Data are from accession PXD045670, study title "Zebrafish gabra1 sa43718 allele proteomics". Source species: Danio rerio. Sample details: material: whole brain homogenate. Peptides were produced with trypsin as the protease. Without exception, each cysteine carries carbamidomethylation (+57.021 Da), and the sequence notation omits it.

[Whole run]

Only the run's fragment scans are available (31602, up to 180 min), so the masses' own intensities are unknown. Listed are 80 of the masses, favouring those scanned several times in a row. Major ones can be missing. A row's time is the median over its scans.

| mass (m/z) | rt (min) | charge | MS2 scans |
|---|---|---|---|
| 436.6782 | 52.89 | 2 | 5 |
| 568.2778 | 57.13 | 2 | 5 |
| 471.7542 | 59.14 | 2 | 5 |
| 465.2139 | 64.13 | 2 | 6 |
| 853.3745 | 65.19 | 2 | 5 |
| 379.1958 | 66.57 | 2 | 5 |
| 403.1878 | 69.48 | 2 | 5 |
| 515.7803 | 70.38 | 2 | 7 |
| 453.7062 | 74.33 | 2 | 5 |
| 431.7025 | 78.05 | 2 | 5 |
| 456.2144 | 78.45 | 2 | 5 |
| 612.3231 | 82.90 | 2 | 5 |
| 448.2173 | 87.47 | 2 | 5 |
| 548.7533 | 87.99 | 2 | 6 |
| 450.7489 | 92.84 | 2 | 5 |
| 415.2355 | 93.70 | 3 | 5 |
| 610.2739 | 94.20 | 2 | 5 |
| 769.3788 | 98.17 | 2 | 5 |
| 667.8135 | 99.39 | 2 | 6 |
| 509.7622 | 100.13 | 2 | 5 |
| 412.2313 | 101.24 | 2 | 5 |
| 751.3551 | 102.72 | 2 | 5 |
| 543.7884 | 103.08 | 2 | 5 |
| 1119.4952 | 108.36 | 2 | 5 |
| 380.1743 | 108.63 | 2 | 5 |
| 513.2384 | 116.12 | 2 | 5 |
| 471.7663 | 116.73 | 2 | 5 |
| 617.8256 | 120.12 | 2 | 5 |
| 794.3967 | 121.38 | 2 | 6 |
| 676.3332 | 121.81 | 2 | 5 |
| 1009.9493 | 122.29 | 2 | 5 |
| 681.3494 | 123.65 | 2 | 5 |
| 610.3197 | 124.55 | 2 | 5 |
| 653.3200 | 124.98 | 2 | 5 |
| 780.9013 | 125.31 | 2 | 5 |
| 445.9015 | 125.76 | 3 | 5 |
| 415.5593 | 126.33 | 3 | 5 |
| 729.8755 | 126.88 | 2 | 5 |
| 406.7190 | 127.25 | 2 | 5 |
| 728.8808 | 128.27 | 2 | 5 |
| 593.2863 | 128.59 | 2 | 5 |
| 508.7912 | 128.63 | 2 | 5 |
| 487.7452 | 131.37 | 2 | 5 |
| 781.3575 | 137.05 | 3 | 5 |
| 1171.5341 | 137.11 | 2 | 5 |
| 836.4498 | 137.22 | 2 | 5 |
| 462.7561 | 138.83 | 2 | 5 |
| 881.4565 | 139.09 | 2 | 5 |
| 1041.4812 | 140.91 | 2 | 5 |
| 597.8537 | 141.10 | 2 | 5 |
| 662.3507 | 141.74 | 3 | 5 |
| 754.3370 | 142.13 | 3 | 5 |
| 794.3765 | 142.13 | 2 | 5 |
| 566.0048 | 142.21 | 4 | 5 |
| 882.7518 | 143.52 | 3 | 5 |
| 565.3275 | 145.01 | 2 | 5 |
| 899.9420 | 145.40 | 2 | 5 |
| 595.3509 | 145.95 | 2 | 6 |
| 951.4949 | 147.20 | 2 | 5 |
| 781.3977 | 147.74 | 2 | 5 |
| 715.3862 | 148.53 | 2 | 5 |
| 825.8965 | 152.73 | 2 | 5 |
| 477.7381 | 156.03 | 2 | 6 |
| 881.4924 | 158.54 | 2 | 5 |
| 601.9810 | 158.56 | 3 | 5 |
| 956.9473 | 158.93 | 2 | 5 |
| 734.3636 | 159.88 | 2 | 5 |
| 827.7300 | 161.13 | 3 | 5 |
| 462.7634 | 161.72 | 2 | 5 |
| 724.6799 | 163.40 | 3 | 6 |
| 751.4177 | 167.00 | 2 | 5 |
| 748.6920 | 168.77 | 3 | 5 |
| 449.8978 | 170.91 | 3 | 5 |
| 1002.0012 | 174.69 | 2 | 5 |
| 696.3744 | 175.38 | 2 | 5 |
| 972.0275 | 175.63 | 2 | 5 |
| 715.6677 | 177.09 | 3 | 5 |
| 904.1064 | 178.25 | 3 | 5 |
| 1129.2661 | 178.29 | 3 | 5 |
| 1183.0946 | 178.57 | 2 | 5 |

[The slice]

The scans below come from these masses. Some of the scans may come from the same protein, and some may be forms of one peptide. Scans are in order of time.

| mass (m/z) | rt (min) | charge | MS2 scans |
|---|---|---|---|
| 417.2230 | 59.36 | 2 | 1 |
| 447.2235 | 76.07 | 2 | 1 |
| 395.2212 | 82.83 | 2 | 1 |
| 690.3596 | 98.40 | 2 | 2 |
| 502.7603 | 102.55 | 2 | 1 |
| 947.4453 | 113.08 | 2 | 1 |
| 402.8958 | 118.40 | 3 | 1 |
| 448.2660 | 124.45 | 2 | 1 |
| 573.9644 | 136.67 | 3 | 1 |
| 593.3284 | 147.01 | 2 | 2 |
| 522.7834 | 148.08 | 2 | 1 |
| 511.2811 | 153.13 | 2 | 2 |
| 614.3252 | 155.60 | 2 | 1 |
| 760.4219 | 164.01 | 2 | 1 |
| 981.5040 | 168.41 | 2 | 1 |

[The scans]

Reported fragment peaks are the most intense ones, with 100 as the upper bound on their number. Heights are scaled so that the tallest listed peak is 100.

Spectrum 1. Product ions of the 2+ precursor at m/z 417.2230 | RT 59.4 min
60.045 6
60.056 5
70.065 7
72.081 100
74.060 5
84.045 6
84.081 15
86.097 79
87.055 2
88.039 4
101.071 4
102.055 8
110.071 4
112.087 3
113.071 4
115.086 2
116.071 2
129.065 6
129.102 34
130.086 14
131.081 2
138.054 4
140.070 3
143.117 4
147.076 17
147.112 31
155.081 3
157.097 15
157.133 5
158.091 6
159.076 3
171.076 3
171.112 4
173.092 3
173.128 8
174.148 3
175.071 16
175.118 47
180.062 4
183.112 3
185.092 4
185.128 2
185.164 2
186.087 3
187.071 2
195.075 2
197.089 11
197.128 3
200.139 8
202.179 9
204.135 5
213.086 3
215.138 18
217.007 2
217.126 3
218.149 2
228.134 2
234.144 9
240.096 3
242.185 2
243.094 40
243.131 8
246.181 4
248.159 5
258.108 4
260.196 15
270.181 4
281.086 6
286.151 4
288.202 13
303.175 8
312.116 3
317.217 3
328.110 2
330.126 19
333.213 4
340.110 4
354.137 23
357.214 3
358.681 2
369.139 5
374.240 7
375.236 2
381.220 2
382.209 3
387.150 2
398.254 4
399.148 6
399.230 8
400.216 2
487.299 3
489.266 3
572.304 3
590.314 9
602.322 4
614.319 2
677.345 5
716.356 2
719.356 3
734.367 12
Fragment ions: y1 +K = 147.112; y2 +L = 260.196; y3 +N = 374.240; y4 +D = 489.266; y5 +T = 590.314; y6 +S = 677.345; y7 +G = 734.367; b2 +VG = 157.097; y1-17 = 130.086; y2-18 = 242.185; y3-17 = 357.214; y5-18 = 572.304; y7-18 = 716.356; y7-18^2+ = 358.681; a2 = 129.102; imm S = 60.045; imm V = 72.081; imm T = 74.060; imm K-17 = 84.081; imm L/I = 86.097; imm N = 87.055; imm D = 88.039
Best hit: VGSTDNLK (firm, 99%)
Source protein: Microtubule-associated protein (mapta, A0AB32U1M7)

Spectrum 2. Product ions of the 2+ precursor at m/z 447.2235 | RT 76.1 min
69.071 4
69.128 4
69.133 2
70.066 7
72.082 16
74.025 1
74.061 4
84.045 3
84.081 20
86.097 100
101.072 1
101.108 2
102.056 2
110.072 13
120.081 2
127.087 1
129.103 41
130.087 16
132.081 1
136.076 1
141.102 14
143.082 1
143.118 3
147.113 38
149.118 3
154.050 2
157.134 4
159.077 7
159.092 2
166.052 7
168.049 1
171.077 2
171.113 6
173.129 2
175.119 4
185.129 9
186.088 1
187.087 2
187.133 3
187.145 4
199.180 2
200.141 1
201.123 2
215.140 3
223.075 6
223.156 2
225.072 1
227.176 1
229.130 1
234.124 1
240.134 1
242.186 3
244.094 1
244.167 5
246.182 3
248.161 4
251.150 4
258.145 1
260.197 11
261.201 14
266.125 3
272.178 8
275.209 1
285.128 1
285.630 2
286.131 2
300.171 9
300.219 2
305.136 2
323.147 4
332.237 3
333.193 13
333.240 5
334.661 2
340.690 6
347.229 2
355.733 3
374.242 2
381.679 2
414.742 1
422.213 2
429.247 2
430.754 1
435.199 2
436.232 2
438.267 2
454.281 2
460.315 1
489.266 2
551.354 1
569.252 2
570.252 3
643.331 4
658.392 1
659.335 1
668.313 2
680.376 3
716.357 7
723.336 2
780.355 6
Fragment ions: y1 +K = 147.113; y2 +I = 260.197; y3 +N = 374.242; y4 +D = 489.266; y6 +SM[Oxidation] = 723.336; y7 +G = 780.355; b2 +IG = 171.113; b3 +S = 258.145; y1-18 = 129.103; y1-17 = 130.087; y2-18 = 242.186; y6-64 = 659.335; y7-64 = 716.357; y7-18^2+ = 381.679; b3-18 = 240.134; b6-64 = 570.252; a2 = 143.118; imm K-17 = 84.081; imm L/I = 86.097; imm K = 101.108
Best hit: IGSM[Oxidation]DNIK (firm, 99%)
Source protein: Microtubule-associated protein (mapta, A0AB32U1M7)

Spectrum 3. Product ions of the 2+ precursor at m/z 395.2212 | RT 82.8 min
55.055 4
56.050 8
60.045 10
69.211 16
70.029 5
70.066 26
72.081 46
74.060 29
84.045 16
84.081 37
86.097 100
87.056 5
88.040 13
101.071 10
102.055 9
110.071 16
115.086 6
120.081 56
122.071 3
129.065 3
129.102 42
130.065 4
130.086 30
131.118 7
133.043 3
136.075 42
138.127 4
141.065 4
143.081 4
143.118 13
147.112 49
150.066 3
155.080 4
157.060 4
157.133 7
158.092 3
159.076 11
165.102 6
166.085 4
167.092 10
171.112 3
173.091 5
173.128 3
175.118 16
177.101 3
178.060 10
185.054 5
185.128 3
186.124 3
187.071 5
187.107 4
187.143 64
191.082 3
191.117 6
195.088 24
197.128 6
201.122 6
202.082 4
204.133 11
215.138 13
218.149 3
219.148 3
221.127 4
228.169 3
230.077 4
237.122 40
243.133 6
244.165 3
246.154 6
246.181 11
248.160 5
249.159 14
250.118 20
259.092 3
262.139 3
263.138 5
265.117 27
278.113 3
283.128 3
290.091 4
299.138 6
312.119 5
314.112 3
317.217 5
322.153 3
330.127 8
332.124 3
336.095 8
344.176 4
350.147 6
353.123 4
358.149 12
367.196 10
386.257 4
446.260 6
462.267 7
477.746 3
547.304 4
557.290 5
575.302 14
Fragment ions: y1 +K = 147.112; y2 +V = 246.181; y3 +A = 317.217; y4 +E = 446.260; y5 +E = 575.302; b2 +TL = 215.138; y1-18 = 129.102; y1-17 = 130.086; y2-18 = 228.169; y5-18 = 557.290; b2-18 = 197.128; a1 = 74.060; a2 = 187.143; internal EEA-18 = 312.119; internal EEA = 330.127; imm V = 72.081; imm E-18 = 84.045; imm K-17 = 84.081; imm L/I = 86.097; imm E = 102.055
Best hit: TLEEAVK (firm, 98%)
Source protein: Transmembrane protein 214 (tmem214, F1QEL0)

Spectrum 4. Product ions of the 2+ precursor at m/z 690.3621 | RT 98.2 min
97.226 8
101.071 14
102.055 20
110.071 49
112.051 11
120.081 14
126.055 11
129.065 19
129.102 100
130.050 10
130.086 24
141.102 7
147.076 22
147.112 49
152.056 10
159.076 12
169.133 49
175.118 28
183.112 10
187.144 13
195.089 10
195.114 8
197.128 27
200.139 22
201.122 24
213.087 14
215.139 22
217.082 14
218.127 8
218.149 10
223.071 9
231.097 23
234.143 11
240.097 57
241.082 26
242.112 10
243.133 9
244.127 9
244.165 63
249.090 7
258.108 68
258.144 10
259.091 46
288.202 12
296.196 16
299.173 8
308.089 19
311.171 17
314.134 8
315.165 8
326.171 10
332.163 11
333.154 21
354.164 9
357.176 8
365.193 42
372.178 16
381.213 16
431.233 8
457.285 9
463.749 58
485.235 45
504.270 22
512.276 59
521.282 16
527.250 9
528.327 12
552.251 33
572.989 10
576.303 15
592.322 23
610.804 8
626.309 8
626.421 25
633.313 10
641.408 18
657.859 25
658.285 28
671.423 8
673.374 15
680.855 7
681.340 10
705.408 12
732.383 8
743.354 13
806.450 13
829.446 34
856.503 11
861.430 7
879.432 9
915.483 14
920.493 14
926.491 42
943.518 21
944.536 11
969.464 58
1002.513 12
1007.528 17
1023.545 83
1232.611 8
Fragment ions: y1 +K = 147.112; y5 = 633.313; y6 +V = 732.383; y7 +P = 829.446; y8 +P = 926.491; y8^2+ = 463.749; y9 +P = 1023.545; y9^2+ = 512.276; b2 +EQ = 258.108; b3 +V = 357.176; y1-18 = 129.102; y1-17 = 130.086; y2-17 = 258.144; b2-18 = 240.097; b2-17 = 241.082; a1 = 102.055; internal PVE = 326.171; imm Q = 101.071
Best hit: EQVPPPVETQQK (firm, 99%)
Source protein: Transmembrane protein 214 (tmem214, F1QEL0)

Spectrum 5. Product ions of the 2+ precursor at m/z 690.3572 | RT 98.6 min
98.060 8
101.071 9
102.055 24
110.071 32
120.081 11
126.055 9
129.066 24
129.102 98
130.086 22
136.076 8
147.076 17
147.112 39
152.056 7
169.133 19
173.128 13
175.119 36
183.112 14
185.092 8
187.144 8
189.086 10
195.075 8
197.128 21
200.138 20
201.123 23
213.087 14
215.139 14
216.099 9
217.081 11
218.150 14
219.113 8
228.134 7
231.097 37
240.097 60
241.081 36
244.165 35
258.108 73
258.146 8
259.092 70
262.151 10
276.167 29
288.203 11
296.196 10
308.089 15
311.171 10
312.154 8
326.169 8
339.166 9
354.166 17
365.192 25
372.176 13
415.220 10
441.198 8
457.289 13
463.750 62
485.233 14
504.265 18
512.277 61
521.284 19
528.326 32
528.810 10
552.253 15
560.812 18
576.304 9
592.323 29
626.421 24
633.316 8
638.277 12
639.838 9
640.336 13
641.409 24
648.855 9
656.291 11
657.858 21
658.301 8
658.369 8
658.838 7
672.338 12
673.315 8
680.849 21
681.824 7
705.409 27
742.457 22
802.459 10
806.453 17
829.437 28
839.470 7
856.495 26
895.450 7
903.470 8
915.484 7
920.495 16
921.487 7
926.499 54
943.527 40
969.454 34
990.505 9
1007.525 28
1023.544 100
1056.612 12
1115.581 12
Fragment ions: y1 +K = 147.112; y4 +AM[Oxidation]R = 521.284; y5 +A = 592.323; y6 +L = 705.409; y7 +T = 806.453; y8 +N = 920.495; y9 +S = 1007.525; y9^2+ = 504.265; y10^2+ +L = 560.812; b2 +EE = 259.092; b3 +L = 372.176; y1-18 = 129.102; y1-17 = 130.086; y4-64 = 457.289; y5-64 = 528.326; y6-64 = 641.409; y7-64 = 742.457; y8-64 = 856.495; y8-17 = 903.470; y9-64 = 943.527; y9-17 = 990.505; y10-64 = 1056.612; y10-64^2+ = 528.810; b2-18 = 241.081; b3-18 = 354.166; b4-18 = 441.198; b6-18 = 656.291; a1 = 102.055; a2 = 231.097; parent-18^2+ = 680.849
Best hit: EELSNTLAAM[Oxidation]RK as its M+1 isotope (good, 90%); else EQVPPPVETQQK (speculative, 5%)

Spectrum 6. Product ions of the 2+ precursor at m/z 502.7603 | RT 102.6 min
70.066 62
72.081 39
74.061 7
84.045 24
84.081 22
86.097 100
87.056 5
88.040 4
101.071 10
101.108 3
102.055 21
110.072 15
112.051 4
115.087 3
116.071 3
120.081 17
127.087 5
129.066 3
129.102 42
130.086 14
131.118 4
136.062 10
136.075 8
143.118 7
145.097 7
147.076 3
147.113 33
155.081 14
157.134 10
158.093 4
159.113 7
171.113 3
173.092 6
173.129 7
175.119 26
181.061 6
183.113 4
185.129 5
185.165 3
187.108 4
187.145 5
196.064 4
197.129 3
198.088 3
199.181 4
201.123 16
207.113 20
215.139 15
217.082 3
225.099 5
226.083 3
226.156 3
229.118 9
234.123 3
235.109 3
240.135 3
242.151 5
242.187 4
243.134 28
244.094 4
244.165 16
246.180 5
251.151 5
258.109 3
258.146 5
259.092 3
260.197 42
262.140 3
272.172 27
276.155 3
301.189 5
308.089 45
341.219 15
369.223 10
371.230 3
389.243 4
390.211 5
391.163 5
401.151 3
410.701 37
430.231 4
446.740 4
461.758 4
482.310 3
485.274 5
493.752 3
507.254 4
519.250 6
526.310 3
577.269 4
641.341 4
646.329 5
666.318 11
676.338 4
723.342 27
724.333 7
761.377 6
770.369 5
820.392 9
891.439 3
Fragment ions: y1 +R = 175.119; y3 +SQ = 390.211; y4 +E = 519.250; y5 +F = 666.318; y6 +G = 723.342; y7 +P = 820.392; y7^2+ = 410.701; y8 +A = 891.439; b2 +LA = 185.129; y1-17 = 158.093; a2 = 157.134; parent-18^2+ = 493.752; imm P = 70.066; imm E-18 = 84.045; imm L/I = 86.097; imm Q = 101.071; imm E = 102.055; imm F = 120.081
Best hit: LAPGFESQR (firm, 99%)
Source protein: peptidylprolyl isomerase (fkbp9, Q6DBZ1)

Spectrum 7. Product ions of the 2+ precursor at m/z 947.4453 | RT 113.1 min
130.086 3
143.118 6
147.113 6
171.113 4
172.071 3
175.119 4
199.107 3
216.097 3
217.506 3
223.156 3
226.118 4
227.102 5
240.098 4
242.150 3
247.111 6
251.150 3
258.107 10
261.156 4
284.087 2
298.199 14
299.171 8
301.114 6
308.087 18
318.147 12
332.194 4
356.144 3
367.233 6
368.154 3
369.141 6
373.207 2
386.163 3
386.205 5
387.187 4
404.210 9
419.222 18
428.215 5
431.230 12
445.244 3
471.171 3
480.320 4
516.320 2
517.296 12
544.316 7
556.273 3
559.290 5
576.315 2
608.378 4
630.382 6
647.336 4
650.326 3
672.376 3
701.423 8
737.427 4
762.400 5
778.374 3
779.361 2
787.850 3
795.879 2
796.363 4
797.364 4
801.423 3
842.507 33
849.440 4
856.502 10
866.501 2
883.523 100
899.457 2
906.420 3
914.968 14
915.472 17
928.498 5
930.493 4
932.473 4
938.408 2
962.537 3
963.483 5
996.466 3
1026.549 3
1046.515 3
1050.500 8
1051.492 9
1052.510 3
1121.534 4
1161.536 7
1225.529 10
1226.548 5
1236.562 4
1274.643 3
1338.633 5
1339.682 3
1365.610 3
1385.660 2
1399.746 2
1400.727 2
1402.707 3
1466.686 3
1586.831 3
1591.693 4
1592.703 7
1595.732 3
Fragment ions: y1 +K = 147.113; y2 +N = 261.156; y3 +A = 332.194; y4 +S = 419.222; y6 +EV = 647.336; y8 +TT = 849.440; y9 +M[Oxidation] = 996.466; y11 +DN = 1225.529; y12 +I = 1338.633; y13 +Q = 1466.686; y14 +E = 1595.732; b2 +AV = 171.113; b3 +Q = 299.171; b4 +E = 428.215; b5 +Q = 556.273; y1-17 = 130.086; y9-64 = 932.473; y10-64 = 1046.515; y11-64 = 1161.536; a2 = 143.118
Best hit: AVQEQIDNM[Oxidation]TTEVSANK (good, 90%)
Source protein: Structural maintenance of chromosomes protein (smc2, B8A5K9)

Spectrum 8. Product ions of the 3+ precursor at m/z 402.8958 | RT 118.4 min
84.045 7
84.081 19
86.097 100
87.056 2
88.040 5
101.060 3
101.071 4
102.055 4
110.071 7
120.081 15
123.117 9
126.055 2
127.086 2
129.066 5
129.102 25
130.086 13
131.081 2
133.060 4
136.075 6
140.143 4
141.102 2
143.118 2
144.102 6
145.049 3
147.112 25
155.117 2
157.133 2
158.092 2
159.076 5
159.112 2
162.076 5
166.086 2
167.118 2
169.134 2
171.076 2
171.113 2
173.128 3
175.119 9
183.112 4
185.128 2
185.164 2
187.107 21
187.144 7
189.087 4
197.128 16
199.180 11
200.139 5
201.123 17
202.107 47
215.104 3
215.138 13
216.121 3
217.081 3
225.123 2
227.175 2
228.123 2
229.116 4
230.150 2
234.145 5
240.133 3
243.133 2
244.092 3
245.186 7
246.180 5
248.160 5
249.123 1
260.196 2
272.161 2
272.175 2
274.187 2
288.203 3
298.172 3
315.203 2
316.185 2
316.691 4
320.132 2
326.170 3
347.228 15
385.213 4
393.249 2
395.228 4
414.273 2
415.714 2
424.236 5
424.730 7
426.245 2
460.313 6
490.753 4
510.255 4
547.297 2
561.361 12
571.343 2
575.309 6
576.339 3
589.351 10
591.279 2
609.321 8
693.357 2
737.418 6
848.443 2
Fragment ions: y1 +K = 147.112; y2 +T = 248.160; y3 +F = 395.228; y4 +D = 510.255; y5 +V = 609.321; y6 +K = 737.418; y8^2+ +DQ = 490.753; y9^2+ +L = 547.297; b2 +IL = 227.175; y1-18 = 129.102; y1-17 = 130.086; y2-18 = 230.150; y7-17 = 848.443; y7-18^2+ = 424.236; y7-17^2+ = 424.730; a2 = 199.180; imm Q-17 = 84.045; imm K-17 = 84.081; imm L/I = 86.097; imm D = 88.040; imm Q = 101.071; imm F = 120.081
Best hit: ILDQKVDFTK (firm, 99%)
Source protein: Microtubule-associated protein (mapta, A0AB32U1M7)

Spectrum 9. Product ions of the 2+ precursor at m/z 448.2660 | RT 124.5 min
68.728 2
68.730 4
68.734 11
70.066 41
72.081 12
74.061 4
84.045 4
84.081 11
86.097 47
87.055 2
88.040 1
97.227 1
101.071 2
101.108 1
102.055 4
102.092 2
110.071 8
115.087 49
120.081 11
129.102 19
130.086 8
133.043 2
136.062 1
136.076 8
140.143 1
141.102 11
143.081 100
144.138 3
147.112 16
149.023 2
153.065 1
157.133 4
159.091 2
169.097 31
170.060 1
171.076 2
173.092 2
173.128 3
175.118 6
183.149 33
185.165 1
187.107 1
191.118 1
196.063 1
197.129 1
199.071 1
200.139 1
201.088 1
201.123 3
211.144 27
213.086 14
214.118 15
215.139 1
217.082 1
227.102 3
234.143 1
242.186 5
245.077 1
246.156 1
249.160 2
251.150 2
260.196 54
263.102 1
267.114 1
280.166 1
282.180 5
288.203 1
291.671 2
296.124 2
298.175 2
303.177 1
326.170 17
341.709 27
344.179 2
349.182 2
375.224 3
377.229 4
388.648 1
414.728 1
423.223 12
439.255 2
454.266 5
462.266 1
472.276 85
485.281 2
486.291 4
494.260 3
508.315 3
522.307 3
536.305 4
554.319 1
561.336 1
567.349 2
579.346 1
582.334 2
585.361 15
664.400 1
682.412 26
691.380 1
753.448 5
Fragment ions: y1 +K = 147.112; y2 +L = 260.196; y3 +D = 375.224; y4 +P = 472.276; y5 +L = 585.361; y6 +P = 682.412; y6^2+ = 341.709; y7 +A = 753.448; y7^2+ = 377.229; b2 +AA = 143.081; b3 +A = 214.118; y1-18 = 129.102; y1-17 = 130.086; y2-18 = 242.186; y4-18 = 454.266; y5-18 = 567.349; y6-18 = 664.400; a2 = 115.087; internal AP-28 = 141.102; internal AP = 169.097; internal PL-28 = 183.149; internal PL = 211.144; internal PD = 213.086; internal APL = 282.180; internal LPD = 326.170; internal PLPD = 423.223; internal LPDL = 439.255; internal PLPDL = 536.305; imm P = 70.066; imm K-17 = 84.081; imm L/I = 86.097; imm D = 88.040; imm K = 101.108
Best hit: AAAPLPDLK (firm, 99%)
Source protein: Microtubule-associated protein (mapta, A0AB32U1M7)

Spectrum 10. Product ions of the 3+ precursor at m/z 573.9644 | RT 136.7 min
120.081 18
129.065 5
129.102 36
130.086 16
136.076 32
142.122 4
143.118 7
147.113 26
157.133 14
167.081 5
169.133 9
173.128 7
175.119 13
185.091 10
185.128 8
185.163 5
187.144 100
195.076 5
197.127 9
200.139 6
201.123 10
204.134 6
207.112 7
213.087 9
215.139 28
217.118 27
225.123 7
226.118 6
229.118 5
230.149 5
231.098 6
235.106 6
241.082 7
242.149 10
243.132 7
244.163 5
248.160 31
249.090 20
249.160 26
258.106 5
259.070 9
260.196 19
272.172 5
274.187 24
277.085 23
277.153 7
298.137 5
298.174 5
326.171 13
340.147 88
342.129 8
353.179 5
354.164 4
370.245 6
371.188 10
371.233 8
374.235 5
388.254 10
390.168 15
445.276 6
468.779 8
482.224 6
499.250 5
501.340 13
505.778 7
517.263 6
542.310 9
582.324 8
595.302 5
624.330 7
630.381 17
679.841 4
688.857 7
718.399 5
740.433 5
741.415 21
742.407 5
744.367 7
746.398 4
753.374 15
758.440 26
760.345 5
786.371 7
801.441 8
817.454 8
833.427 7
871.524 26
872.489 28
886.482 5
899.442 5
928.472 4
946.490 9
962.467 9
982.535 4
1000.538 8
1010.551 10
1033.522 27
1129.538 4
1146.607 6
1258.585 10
Fragment ions: y1 +K = 147.113; y2 +T = 248.160; y7 = 817.454; y8 +E = 946.490; y9 +S = 1033.522; y9^2+ = 517.263; y10 +L = 1146.607; y11^2+ +T = 624.330; y12^2+ +E = 688.857; y13^2+ +E = 753.374; b2 +TL = 215.139; y1-18 = 129.102; y1-17 = 130.086; y2-18 = 230.149; y8-18 = 928.472; y12-18^2+ = 679.841; y13-18^2+ = 744.367; b2-18 = 197.127; b3-18 = 326.171; a2 = 187.144
Best hit: TLEETLSEAQRVDTK (firm, 99%)
Source protein: Structural maintenance of chromosomes protein (smc2, B8A5K9)

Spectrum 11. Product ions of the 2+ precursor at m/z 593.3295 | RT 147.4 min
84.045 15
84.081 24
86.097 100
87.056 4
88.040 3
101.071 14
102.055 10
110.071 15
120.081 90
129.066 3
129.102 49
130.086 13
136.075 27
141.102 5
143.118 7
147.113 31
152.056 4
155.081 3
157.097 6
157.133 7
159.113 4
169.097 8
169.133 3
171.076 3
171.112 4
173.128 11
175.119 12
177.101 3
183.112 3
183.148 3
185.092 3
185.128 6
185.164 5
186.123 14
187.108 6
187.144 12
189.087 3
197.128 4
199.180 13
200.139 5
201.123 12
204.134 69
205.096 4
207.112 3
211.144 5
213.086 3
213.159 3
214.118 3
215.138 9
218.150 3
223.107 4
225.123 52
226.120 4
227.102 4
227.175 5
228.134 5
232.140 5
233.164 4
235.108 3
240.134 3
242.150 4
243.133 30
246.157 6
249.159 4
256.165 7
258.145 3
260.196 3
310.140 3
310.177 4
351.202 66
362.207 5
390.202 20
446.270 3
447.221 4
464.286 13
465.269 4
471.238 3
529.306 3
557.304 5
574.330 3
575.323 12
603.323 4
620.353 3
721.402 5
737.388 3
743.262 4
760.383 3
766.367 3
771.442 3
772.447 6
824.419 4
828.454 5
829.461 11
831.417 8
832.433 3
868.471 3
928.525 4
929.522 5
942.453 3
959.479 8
Fragment ions: y1 +R = 175.119; y6 = 760.383; y7 +A = 831.417; y8 +Q = 959.479; b2 +LI = 227.175; y8-17 = 942.453; y8-18^2+ = 471.238; a2 = 199.180; imm E-18 = 84.045; imm L/I = 86.097; imm D = 88.040; imm Q = 101.071; imm E = 102.055
Best hit: LIQADEDLLR (good, 90%)
Source protein: NME/NM23 nucleoside diphosphate kinase 2a isoform X1 (nme2a, A0A8M9QIK4)

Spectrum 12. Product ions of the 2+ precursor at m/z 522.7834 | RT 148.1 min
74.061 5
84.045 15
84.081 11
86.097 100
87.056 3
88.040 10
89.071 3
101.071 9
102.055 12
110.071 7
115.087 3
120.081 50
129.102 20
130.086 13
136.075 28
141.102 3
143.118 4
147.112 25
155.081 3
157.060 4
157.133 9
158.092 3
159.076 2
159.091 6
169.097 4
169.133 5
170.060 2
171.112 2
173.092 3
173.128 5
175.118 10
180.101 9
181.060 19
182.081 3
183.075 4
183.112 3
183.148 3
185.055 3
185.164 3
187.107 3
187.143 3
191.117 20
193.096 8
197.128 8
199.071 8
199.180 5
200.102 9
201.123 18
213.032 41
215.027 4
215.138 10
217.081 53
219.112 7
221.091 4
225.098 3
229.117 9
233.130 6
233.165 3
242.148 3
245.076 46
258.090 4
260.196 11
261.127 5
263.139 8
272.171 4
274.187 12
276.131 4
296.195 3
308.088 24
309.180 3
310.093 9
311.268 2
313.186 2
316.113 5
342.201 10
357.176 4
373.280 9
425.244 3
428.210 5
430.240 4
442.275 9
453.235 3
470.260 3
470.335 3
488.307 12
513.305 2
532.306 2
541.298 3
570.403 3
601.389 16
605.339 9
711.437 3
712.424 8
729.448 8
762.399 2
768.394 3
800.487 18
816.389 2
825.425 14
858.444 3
Fragment ions: y1 +K = 147.112; y2 +L = 260.196; y3 +L = 373.280; y4 +D = 488.307; y5 +I = 601.389; y6 +Q = 729.448; y7 +A = 800.487; b2 +DE = 245.076; b3 +A = 316.113; y1-18 = 129.102; y1-17 = 130.086; y6-18 = 711.437; y6-17 = 712.424; a1 = 88.040; a2 = 217.081; internal AQI = 313.186; internal IDL = 342.201; internal QID = 357.176; internal AQID = 428.210; internal QIDL = 470.260; imm E-18 = 84.045; imm K-17 = 84.081; imm L/I = 86.097; imm Q = 101.071; imm E = 102.055
Best hit: DEAQIDLLK (firm, 99%)
Source protein: Carboxypeptidase A1 (cpa5, Q6PHV5)

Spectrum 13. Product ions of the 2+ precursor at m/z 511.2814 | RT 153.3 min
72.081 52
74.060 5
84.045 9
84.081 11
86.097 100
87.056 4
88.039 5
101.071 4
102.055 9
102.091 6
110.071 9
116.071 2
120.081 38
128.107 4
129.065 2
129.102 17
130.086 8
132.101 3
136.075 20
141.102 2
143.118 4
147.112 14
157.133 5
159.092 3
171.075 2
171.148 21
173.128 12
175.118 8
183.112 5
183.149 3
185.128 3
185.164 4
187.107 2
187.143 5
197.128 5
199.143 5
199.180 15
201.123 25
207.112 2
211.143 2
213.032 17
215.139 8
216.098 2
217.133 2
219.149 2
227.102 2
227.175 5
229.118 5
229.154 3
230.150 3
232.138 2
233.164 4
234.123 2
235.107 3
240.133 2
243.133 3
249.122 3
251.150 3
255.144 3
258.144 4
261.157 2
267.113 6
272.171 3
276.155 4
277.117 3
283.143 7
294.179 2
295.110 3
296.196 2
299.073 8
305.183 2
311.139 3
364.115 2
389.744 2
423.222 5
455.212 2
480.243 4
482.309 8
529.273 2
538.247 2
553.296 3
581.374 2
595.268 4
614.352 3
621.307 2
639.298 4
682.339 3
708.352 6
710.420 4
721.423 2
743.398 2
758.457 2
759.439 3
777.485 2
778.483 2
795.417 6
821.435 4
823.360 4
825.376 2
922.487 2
Fragment ions: y1 +K = 147.112; y2 +E = 276.155; y3 +F = 423.222; y4 +G = 480.243; y5 +D = 595.268; y6 +L = 708.352; y7 +I = 821.435; y8 +T = 922.487; b2 +VT = 201.123; y1-18 = 129.102; y1-17 = 130.086; y2-18 = 258.144; b2-18 = 183.112; b3-18 = 296.196; a2 = 173.128; internal TI-28 = 187.143; internal TI-18 = 197.128; internal TI = 215.139; internal LD = 229.118; internal FE-28 = 249.122; internal FE = 277.117; imm V = 72.081; imm T = 74.060; imm E-18 = 84.045; imm K-17 = 84.081; imm L/I = 86.097; imm D = 88.039; imm E = 102.055; imm F = 120.081
Best hit: VTILDGFEK (firm, 99%)
Source protein: EMILIN-3 (emilin3a, A0A8M9PS18)
Probably mixed in: LLLEFTGTK, charge 2, m/z 511.30; its peaks: b2 = 227.175; y3 = 305.183; y5 = 553.296; y6 = 682.339; y7 = 795.417

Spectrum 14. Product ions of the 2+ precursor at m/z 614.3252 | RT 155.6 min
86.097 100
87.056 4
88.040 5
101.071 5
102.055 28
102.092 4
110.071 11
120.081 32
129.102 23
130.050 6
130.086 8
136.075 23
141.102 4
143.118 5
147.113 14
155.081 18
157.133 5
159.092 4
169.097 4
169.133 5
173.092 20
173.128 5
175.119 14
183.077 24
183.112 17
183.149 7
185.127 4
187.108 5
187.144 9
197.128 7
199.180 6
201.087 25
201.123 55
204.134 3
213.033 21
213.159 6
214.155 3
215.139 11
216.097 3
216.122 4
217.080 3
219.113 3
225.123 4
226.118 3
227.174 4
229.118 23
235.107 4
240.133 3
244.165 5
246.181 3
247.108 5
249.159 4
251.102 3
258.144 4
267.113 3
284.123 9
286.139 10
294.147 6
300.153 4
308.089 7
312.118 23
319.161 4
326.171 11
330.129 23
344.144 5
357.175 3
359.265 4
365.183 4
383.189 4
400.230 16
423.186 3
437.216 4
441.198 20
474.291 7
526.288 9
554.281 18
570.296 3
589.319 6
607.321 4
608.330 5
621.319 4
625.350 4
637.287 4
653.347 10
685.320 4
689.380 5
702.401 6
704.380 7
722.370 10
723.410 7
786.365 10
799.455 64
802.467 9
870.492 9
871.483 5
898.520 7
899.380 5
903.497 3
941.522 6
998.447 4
Fragment ions: y1 +K = 147.113; y2 +V = 246.181; y3 +L = 359.265; y4 +D = 474.291; y5 +D = 589.319; y6 +L = 702.401; y7 +P = 799.455; y7^2+ = 400.230; y8 +V = 898.520; b2 +EA = 201.087; b3 +E = 330.129; y1-18 = 129.102; y1-17 = 130.086; b2-18 = 183.077; b3-18 = 312.118; b6-18 = 621.319; a1 = 102.055; a2 = 173.092; internal AEV = 300.153; internal EVP = 326.171; internal LDD = 344.144; internal PLDD = 441.198; internal PLDDL = 554.281; internal PLDDLV = 653.347; imm L/I = 86.097; imm D = 88.040
Best hit: EAEVPLDDLVK (firm, 99%)
Source protein: E1A-binding protein p400 isoform X1 (ep400, A0A8M3AVF1)

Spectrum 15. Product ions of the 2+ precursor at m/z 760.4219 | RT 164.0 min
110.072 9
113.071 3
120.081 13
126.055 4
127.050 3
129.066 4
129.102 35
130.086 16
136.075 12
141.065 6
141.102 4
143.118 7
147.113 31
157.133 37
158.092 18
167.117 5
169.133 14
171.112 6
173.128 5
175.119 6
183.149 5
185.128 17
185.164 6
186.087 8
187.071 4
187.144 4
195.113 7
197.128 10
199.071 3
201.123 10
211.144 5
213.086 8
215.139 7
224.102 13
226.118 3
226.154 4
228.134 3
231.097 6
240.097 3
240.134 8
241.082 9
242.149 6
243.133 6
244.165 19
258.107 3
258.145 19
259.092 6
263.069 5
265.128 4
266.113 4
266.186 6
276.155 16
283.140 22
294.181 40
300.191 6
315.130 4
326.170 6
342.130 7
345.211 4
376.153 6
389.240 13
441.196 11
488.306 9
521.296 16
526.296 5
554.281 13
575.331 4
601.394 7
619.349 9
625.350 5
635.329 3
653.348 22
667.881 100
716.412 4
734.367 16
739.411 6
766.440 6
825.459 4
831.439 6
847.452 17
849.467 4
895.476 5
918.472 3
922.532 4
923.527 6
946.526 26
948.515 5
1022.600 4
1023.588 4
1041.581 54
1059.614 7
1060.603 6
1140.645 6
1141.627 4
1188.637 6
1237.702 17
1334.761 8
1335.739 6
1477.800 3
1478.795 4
Fragment ions: y1 +K = 147.113; y2 +E = 276.155; y3 +I = 389.240; y4 +V = 488.306; y5 +I = 601.394; y6 +D = 716.412; y7 +D = 831.439; y9 +PL = 1041.581; y9^2+ = 521.296; y10 +V = 1140.645; y11 +P = 1237.702; y11^2+ = 619.349; y12 +P = 1334.761; y12^2+ = 667.881; b2 +NA = 186.087; b3 +P = 283.140; y1-18 = 129.102; y1-17 = 130.086; y2-18 = 258.145; y9-18 = 1023.588; b3-18 = 265.128; b3-17 = 266.113; a2 = 158.092; internal PPV = 294.181; internal PLD = 326.170; internal PLDD = 441.196; internal PLDDI = 554.281; internal PLDDIV = 653.348
Best hit: NAPPVPLDDIVIEK (firm, 99%)
Source protein: peptidylprolyl isomerase (fkbp9, Q6DBZ1)

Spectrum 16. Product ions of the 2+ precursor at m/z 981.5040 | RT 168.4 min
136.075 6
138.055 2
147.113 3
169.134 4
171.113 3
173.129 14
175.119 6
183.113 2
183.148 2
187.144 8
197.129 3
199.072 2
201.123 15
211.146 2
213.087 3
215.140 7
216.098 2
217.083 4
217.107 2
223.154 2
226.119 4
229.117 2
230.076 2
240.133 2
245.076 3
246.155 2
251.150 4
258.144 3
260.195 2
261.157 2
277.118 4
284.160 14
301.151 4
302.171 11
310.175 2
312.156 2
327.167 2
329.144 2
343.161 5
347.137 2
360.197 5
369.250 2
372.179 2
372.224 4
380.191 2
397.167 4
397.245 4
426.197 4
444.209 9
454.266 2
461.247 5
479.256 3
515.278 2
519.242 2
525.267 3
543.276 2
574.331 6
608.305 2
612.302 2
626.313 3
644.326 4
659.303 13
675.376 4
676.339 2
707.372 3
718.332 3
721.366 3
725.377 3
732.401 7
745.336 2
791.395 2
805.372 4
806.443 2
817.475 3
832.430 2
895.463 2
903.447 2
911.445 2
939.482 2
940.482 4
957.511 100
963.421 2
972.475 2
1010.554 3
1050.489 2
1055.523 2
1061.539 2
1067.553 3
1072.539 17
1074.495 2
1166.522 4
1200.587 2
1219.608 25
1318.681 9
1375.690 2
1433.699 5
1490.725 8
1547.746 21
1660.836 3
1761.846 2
Fragment ions: y1 +R = 175.119; y2 +A = 246.155; y4 +GG = 360.197; y5 +T = 461.247; y6 +L = 574.331; y7 +T = 675.376; y8 +G = 732.401; y10 +PQ = 957.511; y10^2+ = 479.256; y11 +D = 1072.539; y12 +F = 1219.608; y13 +V = 1318.681; y14 +D = 1433.699; y15 +G = 1490.725; y16 +G = 1547.746; y17 +L = 1660.836; b2 +TV = 201.123; b3 +T = 302.171; b7 = 644.326; y10-17 = 940.482; b2-18 = 183.113; b3-18 = 284.160; b4-18 = 397.245; b5-18 = 454.266; b7-18 = 626.313; b8-18 = 725.377; a2 = 173.129; internal LG = 171.113; internal TL-28 = 187.144; internal TL-18 = 197.129; internal DP = 213.087; internal TL = 215.140; internal TGG = 216.098; internal PQ = 226.119; internal GGD = 230.076; internal GGDV = 329.144; internal LGGD = 343.161
Best hit: TVTLGGDVFDPQGTLTGGAR (firm, 99%)
Source protein: Structural maintenance of chromosomes protein (smc2, B8A5K9)

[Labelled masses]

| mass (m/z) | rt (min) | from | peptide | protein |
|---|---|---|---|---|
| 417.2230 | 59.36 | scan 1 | VGSTDNLK | mapta |
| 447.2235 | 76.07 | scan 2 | IGSM[Oxidation]DNIK | mapta |
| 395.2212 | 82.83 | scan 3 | TLEEAVK | tmem214 |
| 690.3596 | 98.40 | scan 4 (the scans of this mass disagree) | EQVPPPVETQQK | tmem214 |
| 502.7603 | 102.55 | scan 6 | LAPGFESQR | fkbp9 |
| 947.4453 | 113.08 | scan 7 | AVQEQIDNM[Oxidation]TTEVSANK | smc2 |
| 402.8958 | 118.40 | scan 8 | ILDQKVDFTK | mapta |
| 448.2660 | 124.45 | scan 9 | AAAPLPDLK | mapta |
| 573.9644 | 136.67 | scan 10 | TLEETLSEAQRVDTK | smc2 |
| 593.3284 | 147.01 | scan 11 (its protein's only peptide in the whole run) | LIQADEDLLR | nme2a (rests on one peptide) |
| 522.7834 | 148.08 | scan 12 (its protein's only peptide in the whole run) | DEAQIDLLK | cpa5 (rests on one peptide) |
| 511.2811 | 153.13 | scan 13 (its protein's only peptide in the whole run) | VTILDGFEK | emilin3a (rests on one peptide) |
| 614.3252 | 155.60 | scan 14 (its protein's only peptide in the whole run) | EAEVPLDDLVK | ep400 (rests on one peptide) |
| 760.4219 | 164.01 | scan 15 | NAPPVPLDDIVIEK | fkbp9 |
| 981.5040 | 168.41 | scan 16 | TVTLGGDVFDPQGTLTGGAR | smc2 |

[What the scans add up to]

- Scans 1, 2, 8 and 9: 4 peptides of Microtubule-associated protein (mapta, A0AB32U1M7). These scans cover residues 213-221, 227-234, 306-315 and 443-450 of its 508 residues.
- Scans 3 and 4: 2 peptides of Transmembrane protein 214 (tmem214, F1QEL0). These scans cover residues 62-73 and 97-103 of its 672 residues.
- Scans 6 and 15: 2 peptides of peptidylprolyl isomerase (fkbp9, Q6DBZ1). These scans cover residues 20-33 and 521-529 of its 564 residues.
- Scans 7, 10 and 16: 3 peptides of Structural maintenance of chromosomes protein (smc2, B8A5K9). These scans cover residues 298-312, 649-668 and 849-865 of its 1199 residues.